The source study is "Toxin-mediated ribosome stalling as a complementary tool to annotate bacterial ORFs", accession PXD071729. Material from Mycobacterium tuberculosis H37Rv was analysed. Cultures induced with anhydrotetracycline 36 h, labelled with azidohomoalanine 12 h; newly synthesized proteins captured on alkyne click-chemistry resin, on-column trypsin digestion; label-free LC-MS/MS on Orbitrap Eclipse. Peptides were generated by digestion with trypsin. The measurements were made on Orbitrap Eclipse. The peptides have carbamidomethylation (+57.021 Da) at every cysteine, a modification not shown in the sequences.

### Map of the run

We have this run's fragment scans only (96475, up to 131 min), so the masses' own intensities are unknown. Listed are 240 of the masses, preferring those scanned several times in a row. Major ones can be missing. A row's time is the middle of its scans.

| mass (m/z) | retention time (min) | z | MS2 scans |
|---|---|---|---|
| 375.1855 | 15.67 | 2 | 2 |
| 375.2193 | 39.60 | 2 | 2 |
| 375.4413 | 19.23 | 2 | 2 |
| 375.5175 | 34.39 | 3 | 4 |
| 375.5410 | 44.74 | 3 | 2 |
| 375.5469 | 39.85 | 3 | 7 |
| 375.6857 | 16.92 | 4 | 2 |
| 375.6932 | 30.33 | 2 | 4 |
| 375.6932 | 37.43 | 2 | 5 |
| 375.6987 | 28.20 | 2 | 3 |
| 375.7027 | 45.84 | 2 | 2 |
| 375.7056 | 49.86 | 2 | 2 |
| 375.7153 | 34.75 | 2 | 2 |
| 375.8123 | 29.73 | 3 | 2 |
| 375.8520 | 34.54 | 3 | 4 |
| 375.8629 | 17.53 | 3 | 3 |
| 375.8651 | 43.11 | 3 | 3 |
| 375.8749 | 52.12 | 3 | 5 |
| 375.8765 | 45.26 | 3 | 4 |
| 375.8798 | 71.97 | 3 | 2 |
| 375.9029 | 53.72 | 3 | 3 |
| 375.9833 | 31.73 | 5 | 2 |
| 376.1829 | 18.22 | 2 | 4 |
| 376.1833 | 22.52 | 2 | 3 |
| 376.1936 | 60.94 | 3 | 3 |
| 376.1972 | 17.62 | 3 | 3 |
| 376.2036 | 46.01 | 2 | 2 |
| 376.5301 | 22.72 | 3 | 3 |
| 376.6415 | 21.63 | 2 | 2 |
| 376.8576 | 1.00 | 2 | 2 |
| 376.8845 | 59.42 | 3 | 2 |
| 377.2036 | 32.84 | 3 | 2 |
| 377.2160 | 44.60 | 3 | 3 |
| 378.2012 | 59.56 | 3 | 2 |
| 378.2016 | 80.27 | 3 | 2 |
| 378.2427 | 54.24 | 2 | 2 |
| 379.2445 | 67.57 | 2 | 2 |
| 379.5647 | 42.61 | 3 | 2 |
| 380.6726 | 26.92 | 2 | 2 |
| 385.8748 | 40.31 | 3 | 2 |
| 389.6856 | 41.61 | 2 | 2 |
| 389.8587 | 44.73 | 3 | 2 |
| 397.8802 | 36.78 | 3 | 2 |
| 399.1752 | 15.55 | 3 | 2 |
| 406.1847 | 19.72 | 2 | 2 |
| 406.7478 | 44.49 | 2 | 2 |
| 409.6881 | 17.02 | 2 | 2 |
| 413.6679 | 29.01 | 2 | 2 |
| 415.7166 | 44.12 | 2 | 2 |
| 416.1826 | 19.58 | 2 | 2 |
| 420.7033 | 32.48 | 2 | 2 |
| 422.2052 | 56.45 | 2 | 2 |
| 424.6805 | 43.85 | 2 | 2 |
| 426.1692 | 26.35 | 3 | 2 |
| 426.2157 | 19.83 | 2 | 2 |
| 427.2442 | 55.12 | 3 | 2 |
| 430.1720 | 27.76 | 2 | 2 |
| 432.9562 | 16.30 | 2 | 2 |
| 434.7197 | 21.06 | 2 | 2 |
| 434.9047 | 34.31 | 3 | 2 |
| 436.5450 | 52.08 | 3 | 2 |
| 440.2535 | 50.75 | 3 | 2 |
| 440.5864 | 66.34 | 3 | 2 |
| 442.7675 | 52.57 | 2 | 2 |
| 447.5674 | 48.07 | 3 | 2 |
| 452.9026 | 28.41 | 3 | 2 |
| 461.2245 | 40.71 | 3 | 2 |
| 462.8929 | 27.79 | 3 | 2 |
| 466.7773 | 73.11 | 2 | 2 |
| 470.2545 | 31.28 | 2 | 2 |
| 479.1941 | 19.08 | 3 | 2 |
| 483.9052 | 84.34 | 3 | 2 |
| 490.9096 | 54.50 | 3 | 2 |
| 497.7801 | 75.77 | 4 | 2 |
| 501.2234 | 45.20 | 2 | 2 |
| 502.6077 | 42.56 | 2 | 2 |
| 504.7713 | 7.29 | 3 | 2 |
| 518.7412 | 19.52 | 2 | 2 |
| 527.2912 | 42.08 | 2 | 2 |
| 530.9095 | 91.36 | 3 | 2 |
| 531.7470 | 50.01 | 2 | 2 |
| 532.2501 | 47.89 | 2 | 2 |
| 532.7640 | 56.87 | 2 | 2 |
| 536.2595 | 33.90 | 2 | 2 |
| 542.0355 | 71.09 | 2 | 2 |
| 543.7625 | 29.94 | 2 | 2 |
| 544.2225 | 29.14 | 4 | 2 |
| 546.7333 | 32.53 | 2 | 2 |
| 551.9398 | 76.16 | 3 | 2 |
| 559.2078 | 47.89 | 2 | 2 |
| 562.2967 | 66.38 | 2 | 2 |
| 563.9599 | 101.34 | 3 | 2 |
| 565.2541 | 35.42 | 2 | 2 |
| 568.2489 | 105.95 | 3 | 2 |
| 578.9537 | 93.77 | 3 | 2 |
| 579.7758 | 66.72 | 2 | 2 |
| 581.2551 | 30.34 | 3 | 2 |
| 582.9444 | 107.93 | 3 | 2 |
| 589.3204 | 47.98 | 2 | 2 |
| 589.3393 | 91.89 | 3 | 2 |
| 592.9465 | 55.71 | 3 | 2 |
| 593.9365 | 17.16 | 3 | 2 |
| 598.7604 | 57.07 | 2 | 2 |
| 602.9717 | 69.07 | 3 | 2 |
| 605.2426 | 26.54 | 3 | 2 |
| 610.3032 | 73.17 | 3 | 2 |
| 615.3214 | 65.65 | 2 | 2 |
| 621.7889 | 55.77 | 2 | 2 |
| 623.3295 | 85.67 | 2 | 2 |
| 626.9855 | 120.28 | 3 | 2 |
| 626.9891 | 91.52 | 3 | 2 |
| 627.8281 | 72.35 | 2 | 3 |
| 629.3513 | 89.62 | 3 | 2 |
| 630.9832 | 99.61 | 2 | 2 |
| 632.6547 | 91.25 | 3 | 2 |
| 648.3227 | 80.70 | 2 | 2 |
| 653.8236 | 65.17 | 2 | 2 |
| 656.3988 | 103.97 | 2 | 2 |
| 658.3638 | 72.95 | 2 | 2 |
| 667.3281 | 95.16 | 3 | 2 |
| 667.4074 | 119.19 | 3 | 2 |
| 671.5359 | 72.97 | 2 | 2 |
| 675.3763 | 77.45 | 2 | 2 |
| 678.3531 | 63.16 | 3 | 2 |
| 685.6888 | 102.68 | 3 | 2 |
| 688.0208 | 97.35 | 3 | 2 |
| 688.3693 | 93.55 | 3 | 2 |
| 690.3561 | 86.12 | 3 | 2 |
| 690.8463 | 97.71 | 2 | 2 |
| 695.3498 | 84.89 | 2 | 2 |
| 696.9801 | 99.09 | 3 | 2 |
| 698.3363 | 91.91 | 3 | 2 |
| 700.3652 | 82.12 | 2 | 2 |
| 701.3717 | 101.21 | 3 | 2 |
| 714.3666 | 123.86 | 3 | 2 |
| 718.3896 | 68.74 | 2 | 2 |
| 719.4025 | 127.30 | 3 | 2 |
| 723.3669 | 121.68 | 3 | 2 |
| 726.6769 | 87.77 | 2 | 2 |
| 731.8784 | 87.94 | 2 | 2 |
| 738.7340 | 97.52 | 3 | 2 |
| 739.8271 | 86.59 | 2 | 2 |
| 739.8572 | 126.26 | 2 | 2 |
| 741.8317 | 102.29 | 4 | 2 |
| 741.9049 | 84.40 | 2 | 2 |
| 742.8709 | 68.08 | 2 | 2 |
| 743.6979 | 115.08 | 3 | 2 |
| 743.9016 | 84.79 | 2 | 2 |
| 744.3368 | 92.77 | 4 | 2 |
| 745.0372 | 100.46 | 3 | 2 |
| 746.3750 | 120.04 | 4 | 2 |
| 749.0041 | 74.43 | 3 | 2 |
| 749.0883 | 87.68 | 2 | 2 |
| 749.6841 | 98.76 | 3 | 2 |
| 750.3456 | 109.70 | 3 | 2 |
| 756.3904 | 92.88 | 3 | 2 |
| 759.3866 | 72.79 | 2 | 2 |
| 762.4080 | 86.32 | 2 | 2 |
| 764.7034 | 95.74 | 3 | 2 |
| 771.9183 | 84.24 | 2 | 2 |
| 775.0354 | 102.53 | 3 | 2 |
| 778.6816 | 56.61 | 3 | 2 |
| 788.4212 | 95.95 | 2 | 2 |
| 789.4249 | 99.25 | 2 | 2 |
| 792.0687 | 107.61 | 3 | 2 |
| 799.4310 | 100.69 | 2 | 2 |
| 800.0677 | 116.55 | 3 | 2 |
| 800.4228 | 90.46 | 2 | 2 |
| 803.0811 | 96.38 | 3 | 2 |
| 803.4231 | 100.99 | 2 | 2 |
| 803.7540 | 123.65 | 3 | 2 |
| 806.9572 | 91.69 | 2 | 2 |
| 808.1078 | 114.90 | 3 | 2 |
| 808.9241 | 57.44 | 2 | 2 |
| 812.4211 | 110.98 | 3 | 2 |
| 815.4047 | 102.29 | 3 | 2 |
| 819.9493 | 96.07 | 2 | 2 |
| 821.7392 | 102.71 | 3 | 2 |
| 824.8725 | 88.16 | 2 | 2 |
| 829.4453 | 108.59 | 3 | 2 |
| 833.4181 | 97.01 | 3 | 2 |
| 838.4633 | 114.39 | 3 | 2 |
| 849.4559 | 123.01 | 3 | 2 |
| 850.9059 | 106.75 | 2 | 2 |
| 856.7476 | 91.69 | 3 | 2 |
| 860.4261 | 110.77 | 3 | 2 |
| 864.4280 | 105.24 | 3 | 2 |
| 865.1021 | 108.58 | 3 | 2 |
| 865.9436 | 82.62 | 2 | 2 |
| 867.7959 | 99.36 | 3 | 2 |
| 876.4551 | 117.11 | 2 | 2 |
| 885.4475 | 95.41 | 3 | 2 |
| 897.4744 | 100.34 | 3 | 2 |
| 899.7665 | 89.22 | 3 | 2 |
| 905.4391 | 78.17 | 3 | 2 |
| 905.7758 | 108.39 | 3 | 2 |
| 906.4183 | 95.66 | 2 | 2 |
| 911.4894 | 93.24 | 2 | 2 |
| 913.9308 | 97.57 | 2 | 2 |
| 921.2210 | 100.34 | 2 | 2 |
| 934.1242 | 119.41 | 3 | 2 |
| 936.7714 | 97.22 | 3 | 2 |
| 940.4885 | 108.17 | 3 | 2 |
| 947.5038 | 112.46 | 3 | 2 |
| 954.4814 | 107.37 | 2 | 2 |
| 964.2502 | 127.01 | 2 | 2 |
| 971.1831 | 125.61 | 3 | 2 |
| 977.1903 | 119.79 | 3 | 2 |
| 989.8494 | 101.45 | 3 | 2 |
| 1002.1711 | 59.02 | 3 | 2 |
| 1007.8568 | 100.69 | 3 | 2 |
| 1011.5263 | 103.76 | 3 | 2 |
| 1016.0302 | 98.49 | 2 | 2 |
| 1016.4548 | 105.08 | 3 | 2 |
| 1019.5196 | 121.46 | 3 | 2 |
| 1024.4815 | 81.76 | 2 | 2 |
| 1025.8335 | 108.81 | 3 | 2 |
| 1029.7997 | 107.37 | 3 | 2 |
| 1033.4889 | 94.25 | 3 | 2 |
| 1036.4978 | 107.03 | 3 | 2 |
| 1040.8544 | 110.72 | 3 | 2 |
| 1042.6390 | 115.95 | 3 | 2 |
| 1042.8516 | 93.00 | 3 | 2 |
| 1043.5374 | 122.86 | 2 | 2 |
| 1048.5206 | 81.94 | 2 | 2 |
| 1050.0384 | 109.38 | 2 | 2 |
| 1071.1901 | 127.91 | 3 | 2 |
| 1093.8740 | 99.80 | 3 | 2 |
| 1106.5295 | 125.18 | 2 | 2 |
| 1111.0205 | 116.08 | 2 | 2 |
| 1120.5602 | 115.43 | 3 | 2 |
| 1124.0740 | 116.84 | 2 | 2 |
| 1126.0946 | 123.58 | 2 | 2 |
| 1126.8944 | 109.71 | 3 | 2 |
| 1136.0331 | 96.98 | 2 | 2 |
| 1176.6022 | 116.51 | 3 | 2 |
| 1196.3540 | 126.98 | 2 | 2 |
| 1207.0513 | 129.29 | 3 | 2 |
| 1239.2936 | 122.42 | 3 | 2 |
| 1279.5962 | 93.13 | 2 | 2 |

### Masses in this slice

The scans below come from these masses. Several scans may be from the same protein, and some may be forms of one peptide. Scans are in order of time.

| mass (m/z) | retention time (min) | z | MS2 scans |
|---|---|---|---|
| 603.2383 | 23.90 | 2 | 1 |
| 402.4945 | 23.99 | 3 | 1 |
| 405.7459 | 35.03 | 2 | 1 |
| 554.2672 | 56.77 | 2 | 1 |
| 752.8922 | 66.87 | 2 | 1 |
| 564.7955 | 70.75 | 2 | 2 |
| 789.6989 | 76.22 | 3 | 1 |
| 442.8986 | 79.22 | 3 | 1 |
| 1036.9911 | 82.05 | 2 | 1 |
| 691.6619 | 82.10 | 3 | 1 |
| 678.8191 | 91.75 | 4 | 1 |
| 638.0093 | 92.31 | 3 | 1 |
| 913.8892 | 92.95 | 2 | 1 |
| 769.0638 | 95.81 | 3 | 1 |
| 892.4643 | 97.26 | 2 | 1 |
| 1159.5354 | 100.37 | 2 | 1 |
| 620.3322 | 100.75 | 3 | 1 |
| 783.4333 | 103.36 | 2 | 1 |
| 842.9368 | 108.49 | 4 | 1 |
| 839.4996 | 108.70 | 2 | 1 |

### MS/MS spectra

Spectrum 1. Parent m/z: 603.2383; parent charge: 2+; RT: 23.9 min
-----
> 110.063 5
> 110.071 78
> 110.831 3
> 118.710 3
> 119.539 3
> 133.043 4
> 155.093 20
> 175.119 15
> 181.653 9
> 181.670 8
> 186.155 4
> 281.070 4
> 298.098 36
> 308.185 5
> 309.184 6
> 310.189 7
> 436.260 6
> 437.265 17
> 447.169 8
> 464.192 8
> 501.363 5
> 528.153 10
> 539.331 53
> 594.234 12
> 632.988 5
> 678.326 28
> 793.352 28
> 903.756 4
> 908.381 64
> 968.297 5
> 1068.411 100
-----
Fragment assignments:
110.071: H immonium
133.043: C(cam) immonium
175.119: y1+
298.098: b2+
447.169: y3-NH3+
464.192: y3+
528.153: b4+
594.234: precursor-H2O++
678.326: y5+
793.352: y6+
908.381: y7+
1068.411: y8+
Shortlist:
* HCDDTICER (99%)

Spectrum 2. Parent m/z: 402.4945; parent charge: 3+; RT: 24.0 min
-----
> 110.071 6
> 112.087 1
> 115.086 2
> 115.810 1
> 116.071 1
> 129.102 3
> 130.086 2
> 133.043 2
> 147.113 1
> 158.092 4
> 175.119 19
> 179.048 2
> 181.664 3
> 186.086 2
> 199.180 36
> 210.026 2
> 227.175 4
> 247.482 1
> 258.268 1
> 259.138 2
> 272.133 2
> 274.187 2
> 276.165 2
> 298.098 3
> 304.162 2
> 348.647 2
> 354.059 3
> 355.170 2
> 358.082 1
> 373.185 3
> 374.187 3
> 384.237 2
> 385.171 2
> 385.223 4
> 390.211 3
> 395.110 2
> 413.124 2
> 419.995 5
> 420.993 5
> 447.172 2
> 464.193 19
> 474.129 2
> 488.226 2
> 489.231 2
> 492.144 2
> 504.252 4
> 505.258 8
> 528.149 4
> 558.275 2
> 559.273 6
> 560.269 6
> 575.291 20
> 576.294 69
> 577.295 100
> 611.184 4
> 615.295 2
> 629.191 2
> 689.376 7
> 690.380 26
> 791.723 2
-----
The same neutral mass as scan 1, in a different charge state and at about the same time. Recurring here: that scan's b2+, b4+, y1+ and y3+.
Fragment assignments:
110.071: H immonium
112.087: R-NH3 immonium
133.043: C(cam) immonium
158.092: y1-NH3+
175.119: y1+
298.098: b2+
304.162: y2+
395.110: b3-H2O+
413.124: b3+
447.172: y3-NH3+
464.193: y3+
528.149: b4+
559.273: y4-H2O+
611.184: b5-H2O+
629.191: b5+
Shortlist:
* HCDDTICER (99%)

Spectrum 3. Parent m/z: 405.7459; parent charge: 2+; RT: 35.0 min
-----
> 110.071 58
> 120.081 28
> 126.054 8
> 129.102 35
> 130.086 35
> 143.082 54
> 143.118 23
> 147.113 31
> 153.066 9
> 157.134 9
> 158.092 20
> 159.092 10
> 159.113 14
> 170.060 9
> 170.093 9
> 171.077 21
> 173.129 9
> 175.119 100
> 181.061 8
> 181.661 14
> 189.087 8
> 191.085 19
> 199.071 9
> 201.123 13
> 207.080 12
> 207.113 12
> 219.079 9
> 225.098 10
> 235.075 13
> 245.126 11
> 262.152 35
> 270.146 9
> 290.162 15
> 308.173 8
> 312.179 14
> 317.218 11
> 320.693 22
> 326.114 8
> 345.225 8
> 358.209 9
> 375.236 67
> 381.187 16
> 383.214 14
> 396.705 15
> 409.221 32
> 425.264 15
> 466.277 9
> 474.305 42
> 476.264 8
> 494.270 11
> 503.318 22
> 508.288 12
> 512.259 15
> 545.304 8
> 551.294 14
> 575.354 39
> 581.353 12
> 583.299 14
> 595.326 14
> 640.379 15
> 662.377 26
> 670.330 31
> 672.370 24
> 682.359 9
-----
Fragment assignments:
110.071: H immonium
129.102: y1-H2O+
130.086: y1-NH3+
143.118: a2+
147.113: y1+
290.162: b3-H2O+
308.173: b3+
312.179: y6-NH3++
317.218: y3+
320.693: y6++
381.187: int(HSVG)
466.277: a5+
476.264: b5-H2O+
494.270: b5+
503.318: y5+
551.294: b6+
640.379: y6+
Shortlist:
* GLHSVGIK (99%)
Probable second peptide in the scan: SMLSQSAEAHR (3+), giving y1+ 175.119, b2+ 219.079, y3+ 383.214, y4+ 512.259, y5+ 583.299, y6+ 670.330

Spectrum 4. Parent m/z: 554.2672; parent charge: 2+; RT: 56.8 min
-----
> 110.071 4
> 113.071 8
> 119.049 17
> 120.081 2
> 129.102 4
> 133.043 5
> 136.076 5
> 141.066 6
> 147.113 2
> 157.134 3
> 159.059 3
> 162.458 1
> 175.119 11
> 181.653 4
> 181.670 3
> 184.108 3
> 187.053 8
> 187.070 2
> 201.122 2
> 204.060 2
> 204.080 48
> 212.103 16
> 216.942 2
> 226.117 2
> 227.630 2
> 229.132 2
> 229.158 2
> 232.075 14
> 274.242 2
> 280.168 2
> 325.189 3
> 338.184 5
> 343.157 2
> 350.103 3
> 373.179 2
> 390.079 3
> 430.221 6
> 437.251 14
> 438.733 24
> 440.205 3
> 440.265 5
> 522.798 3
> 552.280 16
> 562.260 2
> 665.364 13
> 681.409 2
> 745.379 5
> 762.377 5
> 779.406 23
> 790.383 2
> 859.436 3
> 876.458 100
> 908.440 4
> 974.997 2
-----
Fragment assignments:
133.043: a1+
136.076: Y immonium
175.119: y1+
184.108: int(PN-CO)
204.080: a2+
212.103: int(PN)
232.075: b2+
325.189: int(PNI)
338.184: y2+
430.221: y7-NH3++
437.251: y3+
438.733: y7++
552.280: y4+
665.364: y5+
762.377: y6-NH3+
779.406: y6+
859.436: y7-NH3+
876.458: y7+
Shortlist:
* CAPNIDVYR (99%)

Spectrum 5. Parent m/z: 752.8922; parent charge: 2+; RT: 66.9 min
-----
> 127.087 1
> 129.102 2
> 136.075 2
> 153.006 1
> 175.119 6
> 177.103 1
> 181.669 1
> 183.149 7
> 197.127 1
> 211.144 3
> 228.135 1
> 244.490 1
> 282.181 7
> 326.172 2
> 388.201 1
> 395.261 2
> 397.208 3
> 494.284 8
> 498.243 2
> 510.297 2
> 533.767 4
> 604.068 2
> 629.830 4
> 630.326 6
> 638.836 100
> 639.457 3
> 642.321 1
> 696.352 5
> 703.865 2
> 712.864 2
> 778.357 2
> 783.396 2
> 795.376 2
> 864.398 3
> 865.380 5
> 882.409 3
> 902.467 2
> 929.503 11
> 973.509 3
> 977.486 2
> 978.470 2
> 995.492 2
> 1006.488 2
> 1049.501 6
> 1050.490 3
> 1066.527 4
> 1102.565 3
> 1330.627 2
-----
Fragment assignments:
136.075: Y immonium
175.119: y1+
183.149: int(PI-CO)
211.144: int(PI)
282.181: int(PIA)
326.172: b3+
397.208: int(DPIA)
494.284: y3+
498.243: y8++
510.297: b5+
533.767: y9++
629.830: y11-H2O++
630.326: y11-NH3++
638.836: y11++
696.352: y12++
778.357: y6-NH3+
795.376: y6+
864.398: y7-H2O+
865.380: y7-NH3+
882.409: y7+
977.486: y8-H2O+
978.470: y8-NH3+
995.492: y8+
1049.501: y9-NH3+
1066.527: y9+
Shortlist:
* IDPIALSGEDYRR (99%)

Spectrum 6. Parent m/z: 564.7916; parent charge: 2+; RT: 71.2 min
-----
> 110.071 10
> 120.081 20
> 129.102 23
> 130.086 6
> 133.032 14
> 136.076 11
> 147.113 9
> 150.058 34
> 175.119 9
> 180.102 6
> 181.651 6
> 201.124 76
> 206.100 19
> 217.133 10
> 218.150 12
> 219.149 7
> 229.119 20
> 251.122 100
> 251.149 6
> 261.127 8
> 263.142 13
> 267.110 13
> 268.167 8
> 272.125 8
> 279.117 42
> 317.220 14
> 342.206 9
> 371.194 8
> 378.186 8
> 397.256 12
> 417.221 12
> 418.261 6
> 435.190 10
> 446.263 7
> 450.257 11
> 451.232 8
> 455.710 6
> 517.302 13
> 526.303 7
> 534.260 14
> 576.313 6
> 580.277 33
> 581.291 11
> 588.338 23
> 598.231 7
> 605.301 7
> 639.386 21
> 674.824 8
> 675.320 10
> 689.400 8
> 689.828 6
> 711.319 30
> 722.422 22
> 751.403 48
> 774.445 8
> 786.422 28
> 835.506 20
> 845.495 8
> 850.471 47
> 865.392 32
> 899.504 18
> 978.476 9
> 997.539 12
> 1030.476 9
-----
Fragment assignments:
120.081: F immonium
129.102: y1-H2O+
130.086: y1-NH3+
136.076: Y immonium
147.113: y1+
201.124: y2-NH3+
218.150: y2+
251.122: a2+
263.142: int(VY)
272.125: int(AAE)
279.117: b2+
317.220: y3+
371.194: int(AAEV)
378.186: b3+
435.190: int(YAAE)
446.263: y4+
517.302: y5+
588.338: y6+
751.403: y7+
850.471: y8+
997.539: y9+
Shortlist:
* MFVYAAEVAK (99%)
Probable second peptide in the scan: DIIM[+15.9949]LEHIK (2+), giving b2+ 229.119, b3+ 342.206, y3+ 397.256, y4+ 526.303, y5+ 639.386, y6+ 786.422, y7+ 899.504

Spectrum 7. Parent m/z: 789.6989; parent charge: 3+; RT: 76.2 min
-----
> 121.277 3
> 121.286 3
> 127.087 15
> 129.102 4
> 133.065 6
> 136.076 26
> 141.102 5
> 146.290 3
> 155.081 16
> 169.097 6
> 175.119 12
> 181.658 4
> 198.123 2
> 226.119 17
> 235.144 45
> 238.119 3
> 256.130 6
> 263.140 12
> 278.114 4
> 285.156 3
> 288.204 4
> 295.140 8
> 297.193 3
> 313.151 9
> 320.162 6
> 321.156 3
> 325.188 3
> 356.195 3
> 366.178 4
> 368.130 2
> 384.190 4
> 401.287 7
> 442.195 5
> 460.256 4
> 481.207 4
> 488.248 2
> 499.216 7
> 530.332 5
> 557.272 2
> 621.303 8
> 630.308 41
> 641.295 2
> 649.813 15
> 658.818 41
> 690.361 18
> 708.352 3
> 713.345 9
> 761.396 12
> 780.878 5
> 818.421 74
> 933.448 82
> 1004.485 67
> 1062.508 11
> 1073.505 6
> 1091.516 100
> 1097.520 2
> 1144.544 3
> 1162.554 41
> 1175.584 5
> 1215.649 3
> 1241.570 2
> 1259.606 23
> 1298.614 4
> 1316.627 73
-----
Fragment assignments: nothing assigned
Shortlist: unassigned
Several fragments fit a peptide of similar m/z: YVGPASADGACELLR (2+), giving y1+ 175.119, b2+ 263.140, y2+ 288.204, b3+ 320.162, y3+ 401.287, b5+ 488.248, y4+ 530.332, y5+ 690.361, y6+ 761.396, y7+ 818.421, y8+ 933.448, y9+ 1004.485, y10+ 1091.516, y11+ 1162.554, y12+ 1259.606, y13+ 1316.627

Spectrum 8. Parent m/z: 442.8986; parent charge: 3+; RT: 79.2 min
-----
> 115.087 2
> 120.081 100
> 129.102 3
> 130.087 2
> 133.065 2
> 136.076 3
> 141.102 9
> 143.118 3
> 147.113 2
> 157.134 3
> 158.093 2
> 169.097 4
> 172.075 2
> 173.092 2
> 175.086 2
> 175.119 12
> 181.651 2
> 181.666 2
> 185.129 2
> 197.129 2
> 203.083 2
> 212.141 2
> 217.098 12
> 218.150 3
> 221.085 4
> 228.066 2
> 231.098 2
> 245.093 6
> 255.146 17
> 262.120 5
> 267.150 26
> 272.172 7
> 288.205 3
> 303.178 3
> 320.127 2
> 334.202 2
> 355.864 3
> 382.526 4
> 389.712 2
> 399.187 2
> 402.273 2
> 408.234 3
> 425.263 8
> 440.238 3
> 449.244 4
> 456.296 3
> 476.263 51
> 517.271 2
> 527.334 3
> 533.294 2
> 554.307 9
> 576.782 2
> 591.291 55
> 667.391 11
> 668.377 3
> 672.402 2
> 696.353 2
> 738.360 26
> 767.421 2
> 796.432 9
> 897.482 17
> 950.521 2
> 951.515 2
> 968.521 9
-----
Fragment assignments:
120.081: F immonium
141.102: int(PA-CO)
158.093: y1-NH3+
169.097: int(PA)
173.092: int(AT)
175.119: y1+
231.098: int(TE)
245.093: b2-NH3+
262.120: b2+
288.205: y2+
334.202: y5++
355.864: y9+++
389.712: y6-H2O++
399.187: int(PATE)
408.234: y3-NH3+
425.263: y3+
440.238: y7-H2O++
449.244: y7++
533.294: y9++
554.307: y4+
667.391: y5+
796.432: y6+
897.482: y7+
968.521: y8+
Shortlist:
* FNPATEIEHLR (99%)

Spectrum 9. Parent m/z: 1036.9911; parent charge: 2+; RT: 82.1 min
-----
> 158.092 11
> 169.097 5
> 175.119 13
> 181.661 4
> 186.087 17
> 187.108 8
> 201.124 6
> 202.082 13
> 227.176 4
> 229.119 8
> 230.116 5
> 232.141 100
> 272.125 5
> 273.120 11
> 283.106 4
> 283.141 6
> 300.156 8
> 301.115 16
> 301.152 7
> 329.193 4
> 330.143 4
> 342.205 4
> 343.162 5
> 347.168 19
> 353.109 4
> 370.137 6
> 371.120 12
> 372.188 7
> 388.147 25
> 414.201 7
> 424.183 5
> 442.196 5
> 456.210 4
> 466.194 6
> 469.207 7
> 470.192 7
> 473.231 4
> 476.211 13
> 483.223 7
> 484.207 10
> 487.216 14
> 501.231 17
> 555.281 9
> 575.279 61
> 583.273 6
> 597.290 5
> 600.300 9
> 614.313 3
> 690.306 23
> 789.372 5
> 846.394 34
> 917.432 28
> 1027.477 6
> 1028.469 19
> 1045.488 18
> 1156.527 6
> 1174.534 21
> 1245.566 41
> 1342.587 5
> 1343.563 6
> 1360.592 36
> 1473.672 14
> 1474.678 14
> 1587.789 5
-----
Fragment assignments:
158.092: y1-NH3+
169.097: b2-H2O+
175.119: y1+
186.087: int(NA)
187.108: b2+
201.124: int(DL-CO)
202.082: int(SN)
227.176: int(LL)
229.119: int(DL)
232.141: y2+
272.125: int(GVD)
273.120: int(SNA)
283.141: b3-H2O+
300.156: int(ADL)
301.115: int(NAD)
301.152: b3+
330.143: y3-NH3+
342.205: int(DLL)
343.162: int(AGVD)
347.168: y3+
372.188: b4+
388.147: int(SNAD)
414.201: int(NADL)
469.207: b5-H2O+
470.192: b5-NH3+
476.211: y4+
487.216: b5+
575.279: y5+
583.273: b6-NH3+
600.300: b6+
690.306: y6+
789.372: y7+
846.394: y8+
917.432: y9+
1027.477: y10-H2O+
1028.469: precursor-NH3++
1045.488: y10+
1174.534: y11+
1245.566: y12+
1342.587: y13-H2O+
1343.563: y13-NH3+
1360.592: y13+
1473.672: y14+
1474.678: y14+ 13C
Shortlist:
* VSNADLLDAEQAGVDVEDGR (99%)

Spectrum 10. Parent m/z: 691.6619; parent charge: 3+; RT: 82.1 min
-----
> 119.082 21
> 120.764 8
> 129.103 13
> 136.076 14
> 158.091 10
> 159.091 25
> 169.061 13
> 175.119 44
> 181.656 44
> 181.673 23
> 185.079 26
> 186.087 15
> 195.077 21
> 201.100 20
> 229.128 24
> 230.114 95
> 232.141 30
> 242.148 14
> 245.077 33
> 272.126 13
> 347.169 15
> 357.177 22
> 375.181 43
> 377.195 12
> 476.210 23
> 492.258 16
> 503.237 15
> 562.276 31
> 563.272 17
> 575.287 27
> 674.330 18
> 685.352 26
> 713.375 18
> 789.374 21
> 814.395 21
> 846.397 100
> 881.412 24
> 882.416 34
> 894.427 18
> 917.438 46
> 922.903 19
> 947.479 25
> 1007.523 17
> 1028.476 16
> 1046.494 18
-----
The same neutral mass as scan 9, at another charge and at about the same time. The peaks in common include that scan's y1+, y2+, y3+, y4+, y5+, y7+, y8+ and y9+.
Fragment assignments:
158.091: y1-NH3+
175.119: y1+
232.141: y2+
272.126: int(GVD)
347.169: y3+
476.210: y4+
575.287: y5+
713.375: b7+
789.374: y7+
846.397: y8+
882.416: b9-NH3+
917.438: y9+
Shortlist:
* VSNADLLDAEQAGVDVEDGR (99%)

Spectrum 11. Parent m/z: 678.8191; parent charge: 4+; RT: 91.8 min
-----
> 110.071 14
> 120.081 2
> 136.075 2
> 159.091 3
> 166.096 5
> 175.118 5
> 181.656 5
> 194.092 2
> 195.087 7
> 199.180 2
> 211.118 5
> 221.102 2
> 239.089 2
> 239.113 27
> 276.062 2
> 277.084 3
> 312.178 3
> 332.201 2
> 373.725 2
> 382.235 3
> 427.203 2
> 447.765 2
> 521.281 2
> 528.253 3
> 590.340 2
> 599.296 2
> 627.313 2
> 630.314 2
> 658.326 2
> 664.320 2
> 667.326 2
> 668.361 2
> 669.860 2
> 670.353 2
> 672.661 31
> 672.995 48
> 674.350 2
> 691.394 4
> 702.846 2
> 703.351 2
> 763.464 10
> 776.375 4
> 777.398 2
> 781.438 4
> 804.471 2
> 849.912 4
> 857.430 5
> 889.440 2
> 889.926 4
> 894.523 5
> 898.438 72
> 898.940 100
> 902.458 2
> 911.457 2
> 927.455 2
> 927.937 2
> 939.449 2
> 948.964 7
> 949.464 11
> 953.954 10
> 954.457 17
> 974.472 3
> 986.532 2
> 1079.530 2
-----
Fragment assignments:
110.071: H immonium
159.091: W immonium
175.118: y1+
312.178: y2+
427.203: y3+
528.253: y4+
627.313: y5+
691.394: b6+
804.471: b7+
974.472: y8+
1079.530: b9+
Shortlist:
* VVQHNLLCDWEDTQSM[+15.9949]IVTDHR (90%)

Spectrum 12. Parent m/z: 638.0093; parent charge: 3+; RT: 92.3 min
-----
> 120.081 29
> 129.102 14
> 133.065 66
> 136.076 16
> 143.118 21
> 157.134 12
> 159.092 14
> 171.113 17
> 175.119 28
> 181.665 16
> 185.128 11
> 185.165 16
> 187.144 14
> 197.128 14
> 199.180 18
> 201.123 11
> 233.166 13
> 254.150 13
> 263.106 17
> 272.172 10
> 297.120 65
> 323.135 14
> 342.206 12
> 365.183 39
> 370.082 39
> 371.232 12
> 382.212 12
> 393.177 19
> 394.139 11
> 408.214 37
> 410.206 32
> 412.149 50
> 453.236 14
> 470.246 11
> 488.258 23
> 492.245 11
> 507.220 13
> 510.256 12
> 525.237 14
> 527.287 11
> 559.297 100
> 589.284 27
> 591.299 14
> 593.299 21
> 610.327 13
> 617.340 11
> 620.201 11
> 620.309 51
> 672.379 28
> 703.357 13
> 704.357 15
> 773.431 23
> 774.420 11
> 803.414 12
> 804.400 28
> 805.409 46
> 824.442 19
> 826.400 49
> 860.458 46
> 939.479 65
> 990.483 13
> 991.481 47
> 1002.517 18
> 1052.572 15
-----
Fragment assignments:
175.119: y1+
342.206: int(DLL)
470.246: b9++
488.258: y4+
559.297: y5+
672.379: y6+
773.431: y7+
803.414: b16-H2O++
826.400: b8+
860.458: y8+
939.479: b9+
1052.572: b10+
Shortlist:
* KLAEPGDDLLSTIAQANR (90%)

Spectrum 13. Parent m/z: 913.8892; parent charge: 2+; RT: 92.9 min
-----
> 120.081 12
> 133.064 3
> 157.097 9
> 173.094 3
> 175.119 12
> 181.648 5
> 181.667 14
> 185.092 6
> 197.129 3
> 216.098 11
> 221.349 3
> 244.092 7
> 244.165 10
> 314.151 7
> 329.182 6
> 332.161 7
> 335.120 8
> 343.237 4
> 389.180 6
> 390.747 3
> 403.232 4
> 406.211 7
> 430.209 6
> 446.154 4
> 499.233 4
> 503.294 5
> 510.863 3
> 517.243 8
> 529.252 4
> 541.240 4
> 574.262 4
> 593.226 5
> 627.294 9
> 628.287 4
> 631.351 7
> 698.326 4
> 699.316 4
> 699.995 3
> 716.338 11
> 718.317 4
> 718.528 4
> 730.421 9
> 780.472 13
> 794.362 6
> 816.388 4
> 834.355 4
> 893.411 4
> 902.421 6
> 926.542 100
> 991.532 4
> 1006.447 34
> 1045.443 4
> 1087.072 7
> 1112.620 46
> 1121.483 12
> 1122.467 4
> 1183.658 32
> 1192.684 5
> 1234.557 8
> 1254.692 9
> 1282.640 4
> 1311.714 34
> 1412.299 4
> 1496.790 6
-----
Fragment assignments:
120.081: F immonium
175.119: y1+
403.232: y3+
446.154: b4+
593.226: b5+
794.362: y6+
1006.447: y8+
1121.483: y9+
1234.557: y10+
Shortlist:
* DSDQFLDPDEFDVER (99%)
Probable second peptide in the scan: SPFGQGAAWPVVQTVQR (2+), giving b2+ 185.092, b3+ 332.161, b4+ 389.180, y4+ 503.294, b5+ 517.243, b6+ 574.262, y5+ 631.351, b8+ 716.338, y6+ 730.421, b9+ 902.421, y8+ 926.542, y9+ 1112.620, y10+ 1183.658, y11+ 1254.692, y12+ 1311.714, y14+ 1496.790

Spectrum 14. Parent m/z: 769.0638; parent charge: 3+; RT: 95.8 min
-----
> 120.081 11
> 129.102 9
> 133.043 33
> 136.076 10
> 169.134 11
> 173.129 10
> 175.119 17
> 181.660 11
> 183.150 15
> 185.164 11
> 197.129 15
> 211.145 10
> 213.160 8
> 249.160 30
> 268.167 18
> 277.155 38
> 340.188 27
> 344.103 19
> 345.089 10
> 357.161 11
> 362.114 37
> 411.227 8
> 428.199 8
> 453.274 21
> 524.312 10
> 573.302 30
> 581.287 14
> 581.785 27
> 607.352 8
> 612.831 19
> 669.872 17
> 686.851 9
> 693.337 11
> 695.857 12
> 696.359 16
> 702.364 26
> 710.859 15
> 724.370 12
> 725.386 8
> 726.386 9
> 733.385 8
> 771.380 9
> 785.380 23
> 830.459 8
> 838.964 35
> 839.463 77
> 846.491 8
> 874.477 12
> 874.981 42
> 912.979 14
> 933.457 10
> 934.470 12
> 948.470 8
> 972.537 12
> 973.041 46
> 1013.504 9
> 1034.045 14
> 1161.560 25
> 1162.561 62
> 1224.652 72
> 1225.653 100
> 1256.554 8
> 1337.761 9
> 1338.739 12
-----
Fragment assignments:
133.043: C(cam) immonium
175.119: y1+
268.167: int(PVA)
340.188: int(PIE)
344.103: b3-H2O+
345.089: b3-NH3+
357.161: int(CPV)
362.114: b3+
411.227: int(APIE)
428.199: int(CPVA)
453.274: int(PIEL)
612.831: y11++
725.386: y13-NH3++
830.459: y15-NH3++
838.964: y15++
846.491: y7+
874.477: y16++
972.537: y18++
1161.560: b11-NH3+
1224.652: y11+
1225.653: y11+ 13C
Shortlist:
* NSCPVAPIELPSGHTAWLVTR (90%)

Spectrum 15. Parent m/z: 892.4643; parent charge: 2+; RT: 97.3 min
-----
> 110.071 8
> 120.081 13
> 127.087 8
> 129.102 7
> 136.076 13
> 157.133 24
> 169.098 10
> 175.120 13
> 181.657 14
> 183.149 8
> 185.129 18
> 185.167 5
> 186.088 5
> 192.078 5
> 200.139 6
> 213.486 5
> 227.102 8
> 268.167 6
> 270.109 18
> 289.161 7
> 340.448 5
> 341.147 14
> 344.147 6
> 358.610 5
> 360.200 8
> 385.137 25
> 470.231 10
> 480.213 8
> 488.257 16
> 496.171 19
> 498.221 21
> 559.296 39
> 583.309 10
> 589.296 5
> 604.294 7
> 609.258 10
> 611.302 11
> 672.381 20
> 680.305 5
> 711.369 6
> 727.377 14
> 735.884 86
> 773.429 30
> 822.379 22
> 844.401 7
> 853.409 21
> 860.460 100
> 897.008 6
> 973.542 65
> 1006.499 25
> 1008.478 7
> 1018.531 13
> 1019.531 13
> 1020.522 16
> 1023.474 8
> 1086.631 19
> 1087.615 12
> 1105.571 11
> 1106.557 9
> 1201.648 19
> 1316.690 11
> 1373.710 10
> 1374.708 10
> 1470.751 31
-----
Compared with scan 12, the neutral mass is about 128.09 Da lighter. The peaks in common include that scan's y1+, y4+, y5+, y6+, y7+ and y8+.
Fragment assignments:
157.133: a2+
175.120: y1+
185.129: b2+
186.088: int(AN)
227.102: int(EP)
270.109: int(PGD)
289.161: y2+
344.147: int(DDL)
360.200: y3+
385.137: int(PGDD)
488.257: y4+
498.221: int(PGDDL)
559.296: y5+
611.302: int(PGDDLL)
672.381: y6+
727.377: y14-NH3++
735.884: y14++
773.429: y7+
860.460: y8+
973.542: y9+
1086.631: y10+
1201.648: y11+
1316.690: y12+
1373.710: y13+
1374.708: y13+ 13C
1470.751: y14+
Shortlist:
* LAEPGDDLLSTIAQANR (99%)

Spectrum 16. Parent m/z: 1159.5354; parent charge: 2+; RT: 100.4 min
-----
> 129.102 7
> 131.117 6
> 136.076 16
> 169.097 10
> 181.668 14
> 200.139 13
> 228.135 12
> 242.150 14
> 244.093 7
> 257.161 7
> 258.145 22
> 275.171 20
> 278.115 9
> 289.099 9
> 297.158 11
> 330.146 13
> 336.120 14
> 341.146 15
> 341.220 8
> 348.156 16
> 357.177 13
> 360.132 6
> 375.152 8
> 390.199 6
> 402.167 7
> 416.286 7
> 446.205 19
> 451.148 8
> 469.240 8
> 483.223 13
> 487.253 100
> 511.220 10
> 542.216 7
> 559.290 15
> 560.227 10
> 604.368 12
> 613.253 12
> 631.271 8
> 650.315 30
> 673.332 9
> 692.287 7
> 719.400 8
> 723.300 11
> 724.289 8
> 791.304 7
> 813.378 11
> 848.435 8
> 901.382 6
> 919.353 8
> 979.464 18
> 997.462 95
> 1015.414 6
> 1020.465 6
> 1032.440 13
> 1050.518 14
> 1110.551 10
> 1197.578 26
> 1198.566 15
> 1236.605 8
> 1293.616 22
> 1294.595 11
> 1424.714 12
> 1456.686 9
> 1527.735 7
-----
Fragment assignments:
129.102: y1-H2O+
136.076: Y immonium
242.150: b2+
357.177: b3+
416.286: y4+
560.227: b5-NH3+
604.368: y6+
692.287: b6+
719.400: y7+
848.435: y8+
979.464: y9+
1050.518: y10+
1236.605: y11+
1293.616: y12+
1456.686: y13+
1527.735: y14+
Shortlist:
* IQDYGDVAYGWAMEDTSGIVK (99%)

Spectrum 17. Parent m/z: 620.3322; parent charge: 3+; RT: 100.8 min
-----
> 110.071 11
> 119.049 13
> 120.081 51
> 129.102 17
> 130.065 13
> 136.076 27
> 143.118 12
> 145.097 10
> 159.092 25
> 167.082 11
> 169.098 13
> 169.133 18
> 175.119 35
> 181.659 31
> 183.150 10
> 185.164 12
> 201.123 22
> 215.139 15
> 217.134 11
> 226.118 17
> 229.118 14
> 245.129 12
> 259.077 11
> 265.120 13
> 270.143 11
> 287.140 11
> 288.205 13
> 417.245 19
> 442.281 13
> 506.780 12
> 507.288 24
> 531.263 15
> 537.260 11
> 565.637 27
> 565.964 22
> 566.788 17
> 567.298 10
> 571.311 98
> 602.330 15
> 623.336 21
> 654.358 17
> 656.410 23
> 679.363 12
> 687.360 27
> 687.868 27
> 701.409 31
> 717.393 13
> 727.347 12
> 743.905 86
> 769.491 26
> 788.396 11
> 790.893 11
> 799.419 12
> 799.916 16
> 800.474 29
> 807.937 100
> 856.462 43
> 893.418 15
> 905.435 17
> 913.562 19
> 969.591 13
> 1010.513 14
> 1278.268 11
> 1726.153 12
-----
Fragment assignments:
120.081: F immonium
175.119: y1+
217.134: a2+
245.129: b2+
287.140: y2-NH3+
417.245: y3+
566.788: y9++
571.311: y14+++
623.336: y10++
687.360: y11++
687.868: y11++ 13C
743.905: y12++
799.419: y13-NH3++
799.916: y13-NH3++ 13C
807.937: y13++
856.462: y14++
905.435: y7+
Shortlist:
* FPQLQLARPFEDLER (99%)

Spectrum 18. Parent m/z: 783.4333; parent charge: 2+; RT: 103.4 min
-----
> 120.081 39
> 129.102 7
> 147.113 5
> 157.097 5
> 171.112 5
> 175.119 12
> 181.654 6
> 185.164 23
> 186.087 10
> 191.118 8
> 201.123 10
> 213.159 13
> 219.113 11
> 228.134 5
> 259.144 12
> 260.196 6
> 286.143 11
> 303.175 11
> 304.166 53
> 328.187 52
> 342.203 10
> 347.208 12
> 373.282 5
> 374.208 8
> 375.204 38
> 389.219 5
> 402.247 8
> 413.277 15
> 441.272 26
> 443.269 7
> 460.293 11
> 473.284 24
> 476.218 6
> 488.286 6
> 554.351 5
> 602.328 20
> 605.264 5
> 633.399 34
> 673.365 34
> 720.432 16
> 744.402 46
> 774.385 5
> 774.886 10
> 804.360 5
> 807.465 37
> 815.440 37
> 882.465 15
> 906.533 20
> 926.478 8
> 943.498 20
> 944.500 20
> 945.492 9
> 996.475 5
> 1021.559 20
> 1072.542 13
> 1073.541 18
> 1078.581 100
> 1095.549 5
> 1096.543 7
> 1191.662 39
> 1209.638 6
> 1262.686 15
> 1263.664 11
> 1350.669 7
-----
Fragment assignments:
120.081: F immonium
129.102: a2+
147.113: y1+
157.097: b2+
171.112: int(LG)
191.118: int(FA-CO)
219.113: int(FA)
260.196: y2+
286.143: int(LGD)
304.166: b3+
347.208: a4+
373.282: y3+
374.208: int(PYL)
375.204: b4+
389.219: int(FALG)
460.293: a5+
488.286: b5+
633.399: y5+
720.432: y6+
807.465: y7+
906.533: y8+
1021.559: y9+
1078.581: y10+
1191.662: y11+
Shortlist:
* GVFALGDVSSPYLLK (99%)

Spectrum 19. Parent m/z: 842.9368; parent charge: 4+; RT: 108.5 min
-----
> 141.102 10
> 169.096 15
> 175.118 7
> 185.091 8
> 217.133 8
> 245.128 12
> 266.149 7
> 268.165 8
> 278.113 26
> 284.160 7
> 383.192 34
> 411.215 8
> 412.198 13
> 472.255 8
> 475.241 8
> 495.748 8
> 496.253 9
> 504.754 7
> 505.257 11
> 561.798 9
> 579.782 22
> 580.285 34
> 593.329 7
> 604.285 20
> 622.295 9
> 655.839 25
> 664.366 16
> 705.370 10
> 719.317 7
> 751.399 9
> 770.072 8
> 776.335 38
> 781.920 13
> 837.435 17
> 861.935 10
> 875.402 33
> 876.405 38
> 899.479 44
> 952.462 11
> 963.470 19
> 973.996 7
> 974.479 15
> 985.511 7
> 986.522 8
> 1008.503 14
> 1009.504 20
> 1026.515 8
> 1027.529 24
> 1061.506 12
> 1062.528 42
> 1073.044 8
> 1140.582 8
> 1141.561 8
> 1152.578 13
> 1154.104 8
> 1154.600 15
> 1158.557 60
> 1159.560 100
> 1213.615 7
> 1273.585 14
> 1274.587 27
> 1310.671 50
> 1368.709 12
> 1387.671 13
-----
Fragment assignments:
175.118: y1+
604.285: b7-H2O+
622.295: b7+
781.920: y15++
837.435: y8+
861.935: y16++
952.462: y9+
963.470: b10+
973.996: y18-NH3++
1152.578: y11+
1154.104: y21++
1154.600: y21++ 13C
Shortlist:
* AAAHPSSPPFVPFVQLCPSLLSIDGPQHTAAR (90%)

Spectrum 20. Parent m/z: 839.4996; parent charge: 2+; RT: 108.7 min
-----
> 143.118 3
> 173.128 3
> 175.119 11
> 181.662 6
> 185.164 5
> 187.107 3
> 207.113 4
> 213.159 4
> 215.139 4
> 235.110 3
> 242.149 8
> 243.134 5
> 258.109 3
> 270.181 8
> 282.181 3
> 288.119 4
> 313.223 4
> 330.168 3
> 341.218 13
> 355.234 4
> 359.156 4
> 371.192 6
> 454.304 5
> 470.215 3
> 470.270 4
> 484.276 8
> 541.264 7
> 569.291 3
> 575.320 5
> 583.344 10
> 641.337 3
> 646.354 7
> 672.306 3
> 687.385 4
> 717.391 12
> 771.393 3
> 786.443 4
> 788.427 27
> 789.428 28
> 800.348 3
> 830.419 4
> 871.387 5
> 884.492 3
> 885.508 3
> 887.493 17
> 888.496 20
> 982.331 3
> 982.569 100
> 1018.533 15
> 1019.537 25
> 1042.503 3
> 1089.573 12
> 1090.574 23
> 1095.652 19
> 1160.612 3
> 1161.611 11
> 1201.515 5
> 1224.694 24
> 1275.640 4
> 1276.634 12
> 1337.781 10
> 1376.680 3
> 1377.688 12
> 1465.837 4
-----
Fragment assignments:
175.119: y1+
185.164: a2+
213.159: b2+
242.149: int(LGA)
270.181: b3+
313.223: a4+
341.218: b4+
355.234: int(LGAI)
371.192: int(QEL)
454.304: b5+
470.270: y4-H2O+
583.344: b6+
687.385: y6+
786.443: y7+
885.508: y8+
982.569: y9+
1095.652: y10+
1224.694: y11+
1337.781: y12+
1465.837: y14+
Shortlist:
* VLGAIEIPVVAQELAR (99%)
Probable second peptide in the scan: VSITDAAMVAAATLADR (2+), giving b2+ 187.107, y6+ 646.354, y7+ 717.391, y8+ 788.427, y9+ 887.493, y10+ 1018.533, y11+ 1089.573, y12+ 1160.612, y13+ 1275.640, y14+ 1376.680

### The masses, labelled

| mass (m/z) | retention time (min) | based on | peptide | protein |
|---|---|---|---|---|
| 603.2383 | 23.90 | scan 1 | HCDDTICER | mtr |
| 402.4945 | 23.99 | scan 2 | HCDDTICER | mtr |
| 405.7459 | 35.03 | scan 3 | GLHSVGIK | cyp141 |
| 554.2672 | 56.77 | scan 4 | CAPNIDVYR | mtr |
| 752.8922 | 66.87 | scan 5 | IDPIALSGEDYRR | mtr |
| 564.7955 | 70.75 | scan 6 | MFVYAAEVAK | mtr |
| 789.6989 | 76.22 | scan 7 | unlabelled | - |
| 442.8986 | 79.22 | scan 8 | FNPATEIEHLR | cyp141 |
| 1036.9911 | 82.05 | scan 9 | VSNADLLDAEQAGVDVEDGR | mtr |
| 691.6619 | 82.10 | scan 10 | VSNADLLDAEQAGVDVEDGR | mtr |
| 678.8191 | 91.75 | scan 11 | VVQHNLLCDWEDTQSM[+15.9949]IVTDHR | mtr |
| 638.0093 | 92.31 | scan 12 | KLAEPGDDLLSTIAQANR | cyp141 |
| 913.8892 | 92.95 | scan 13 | DSDQFLDPDEFDVER | cyp141 |
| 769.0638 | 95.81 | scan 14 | NSCPVAPIELPSGHTAWLVTR | cyp141 |
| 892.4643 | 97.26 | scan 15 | LAEPGDDLLSTIAQANR | cyp141 |
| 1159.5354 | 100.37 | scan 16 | IQDYGDVAYGWAMEDTSGIVK | mtr |
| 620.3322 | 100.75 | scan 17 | FPQLQLARPFEDLER | cyp141 |
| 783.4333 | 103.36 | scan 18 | GVFALGDVSSPYLLK | mtr |
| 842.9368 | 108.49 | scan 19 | AAAHPSSPPFVPFVQLCPSLLSIDGPQHTAAR | cyp141 |
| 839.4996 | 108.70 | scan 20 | VLGAIEIPVVAQELAR | ribH |

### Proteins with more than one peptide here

- Scans 1, 2, 4, 5, 6, 9, 10, 11, 16 and 18: 8 peptides of Mycothione reductase (mtr, P9WHH3). These scans cover residues 49-58, 88-109, 210-218, 267-286, 299-313, 322-343 and 376-396 of its 459 residues.
- Scans 3, 8, 12, 13, 14, 15, 17 and 19: 8 peptides of Putative cytochrome P450 141 (cyp141, P9WPL7). These scans cover residues 28-48, 65-96, 198-215, 278-288, 317-331, 367-381 and 385-392 of its 400 residues.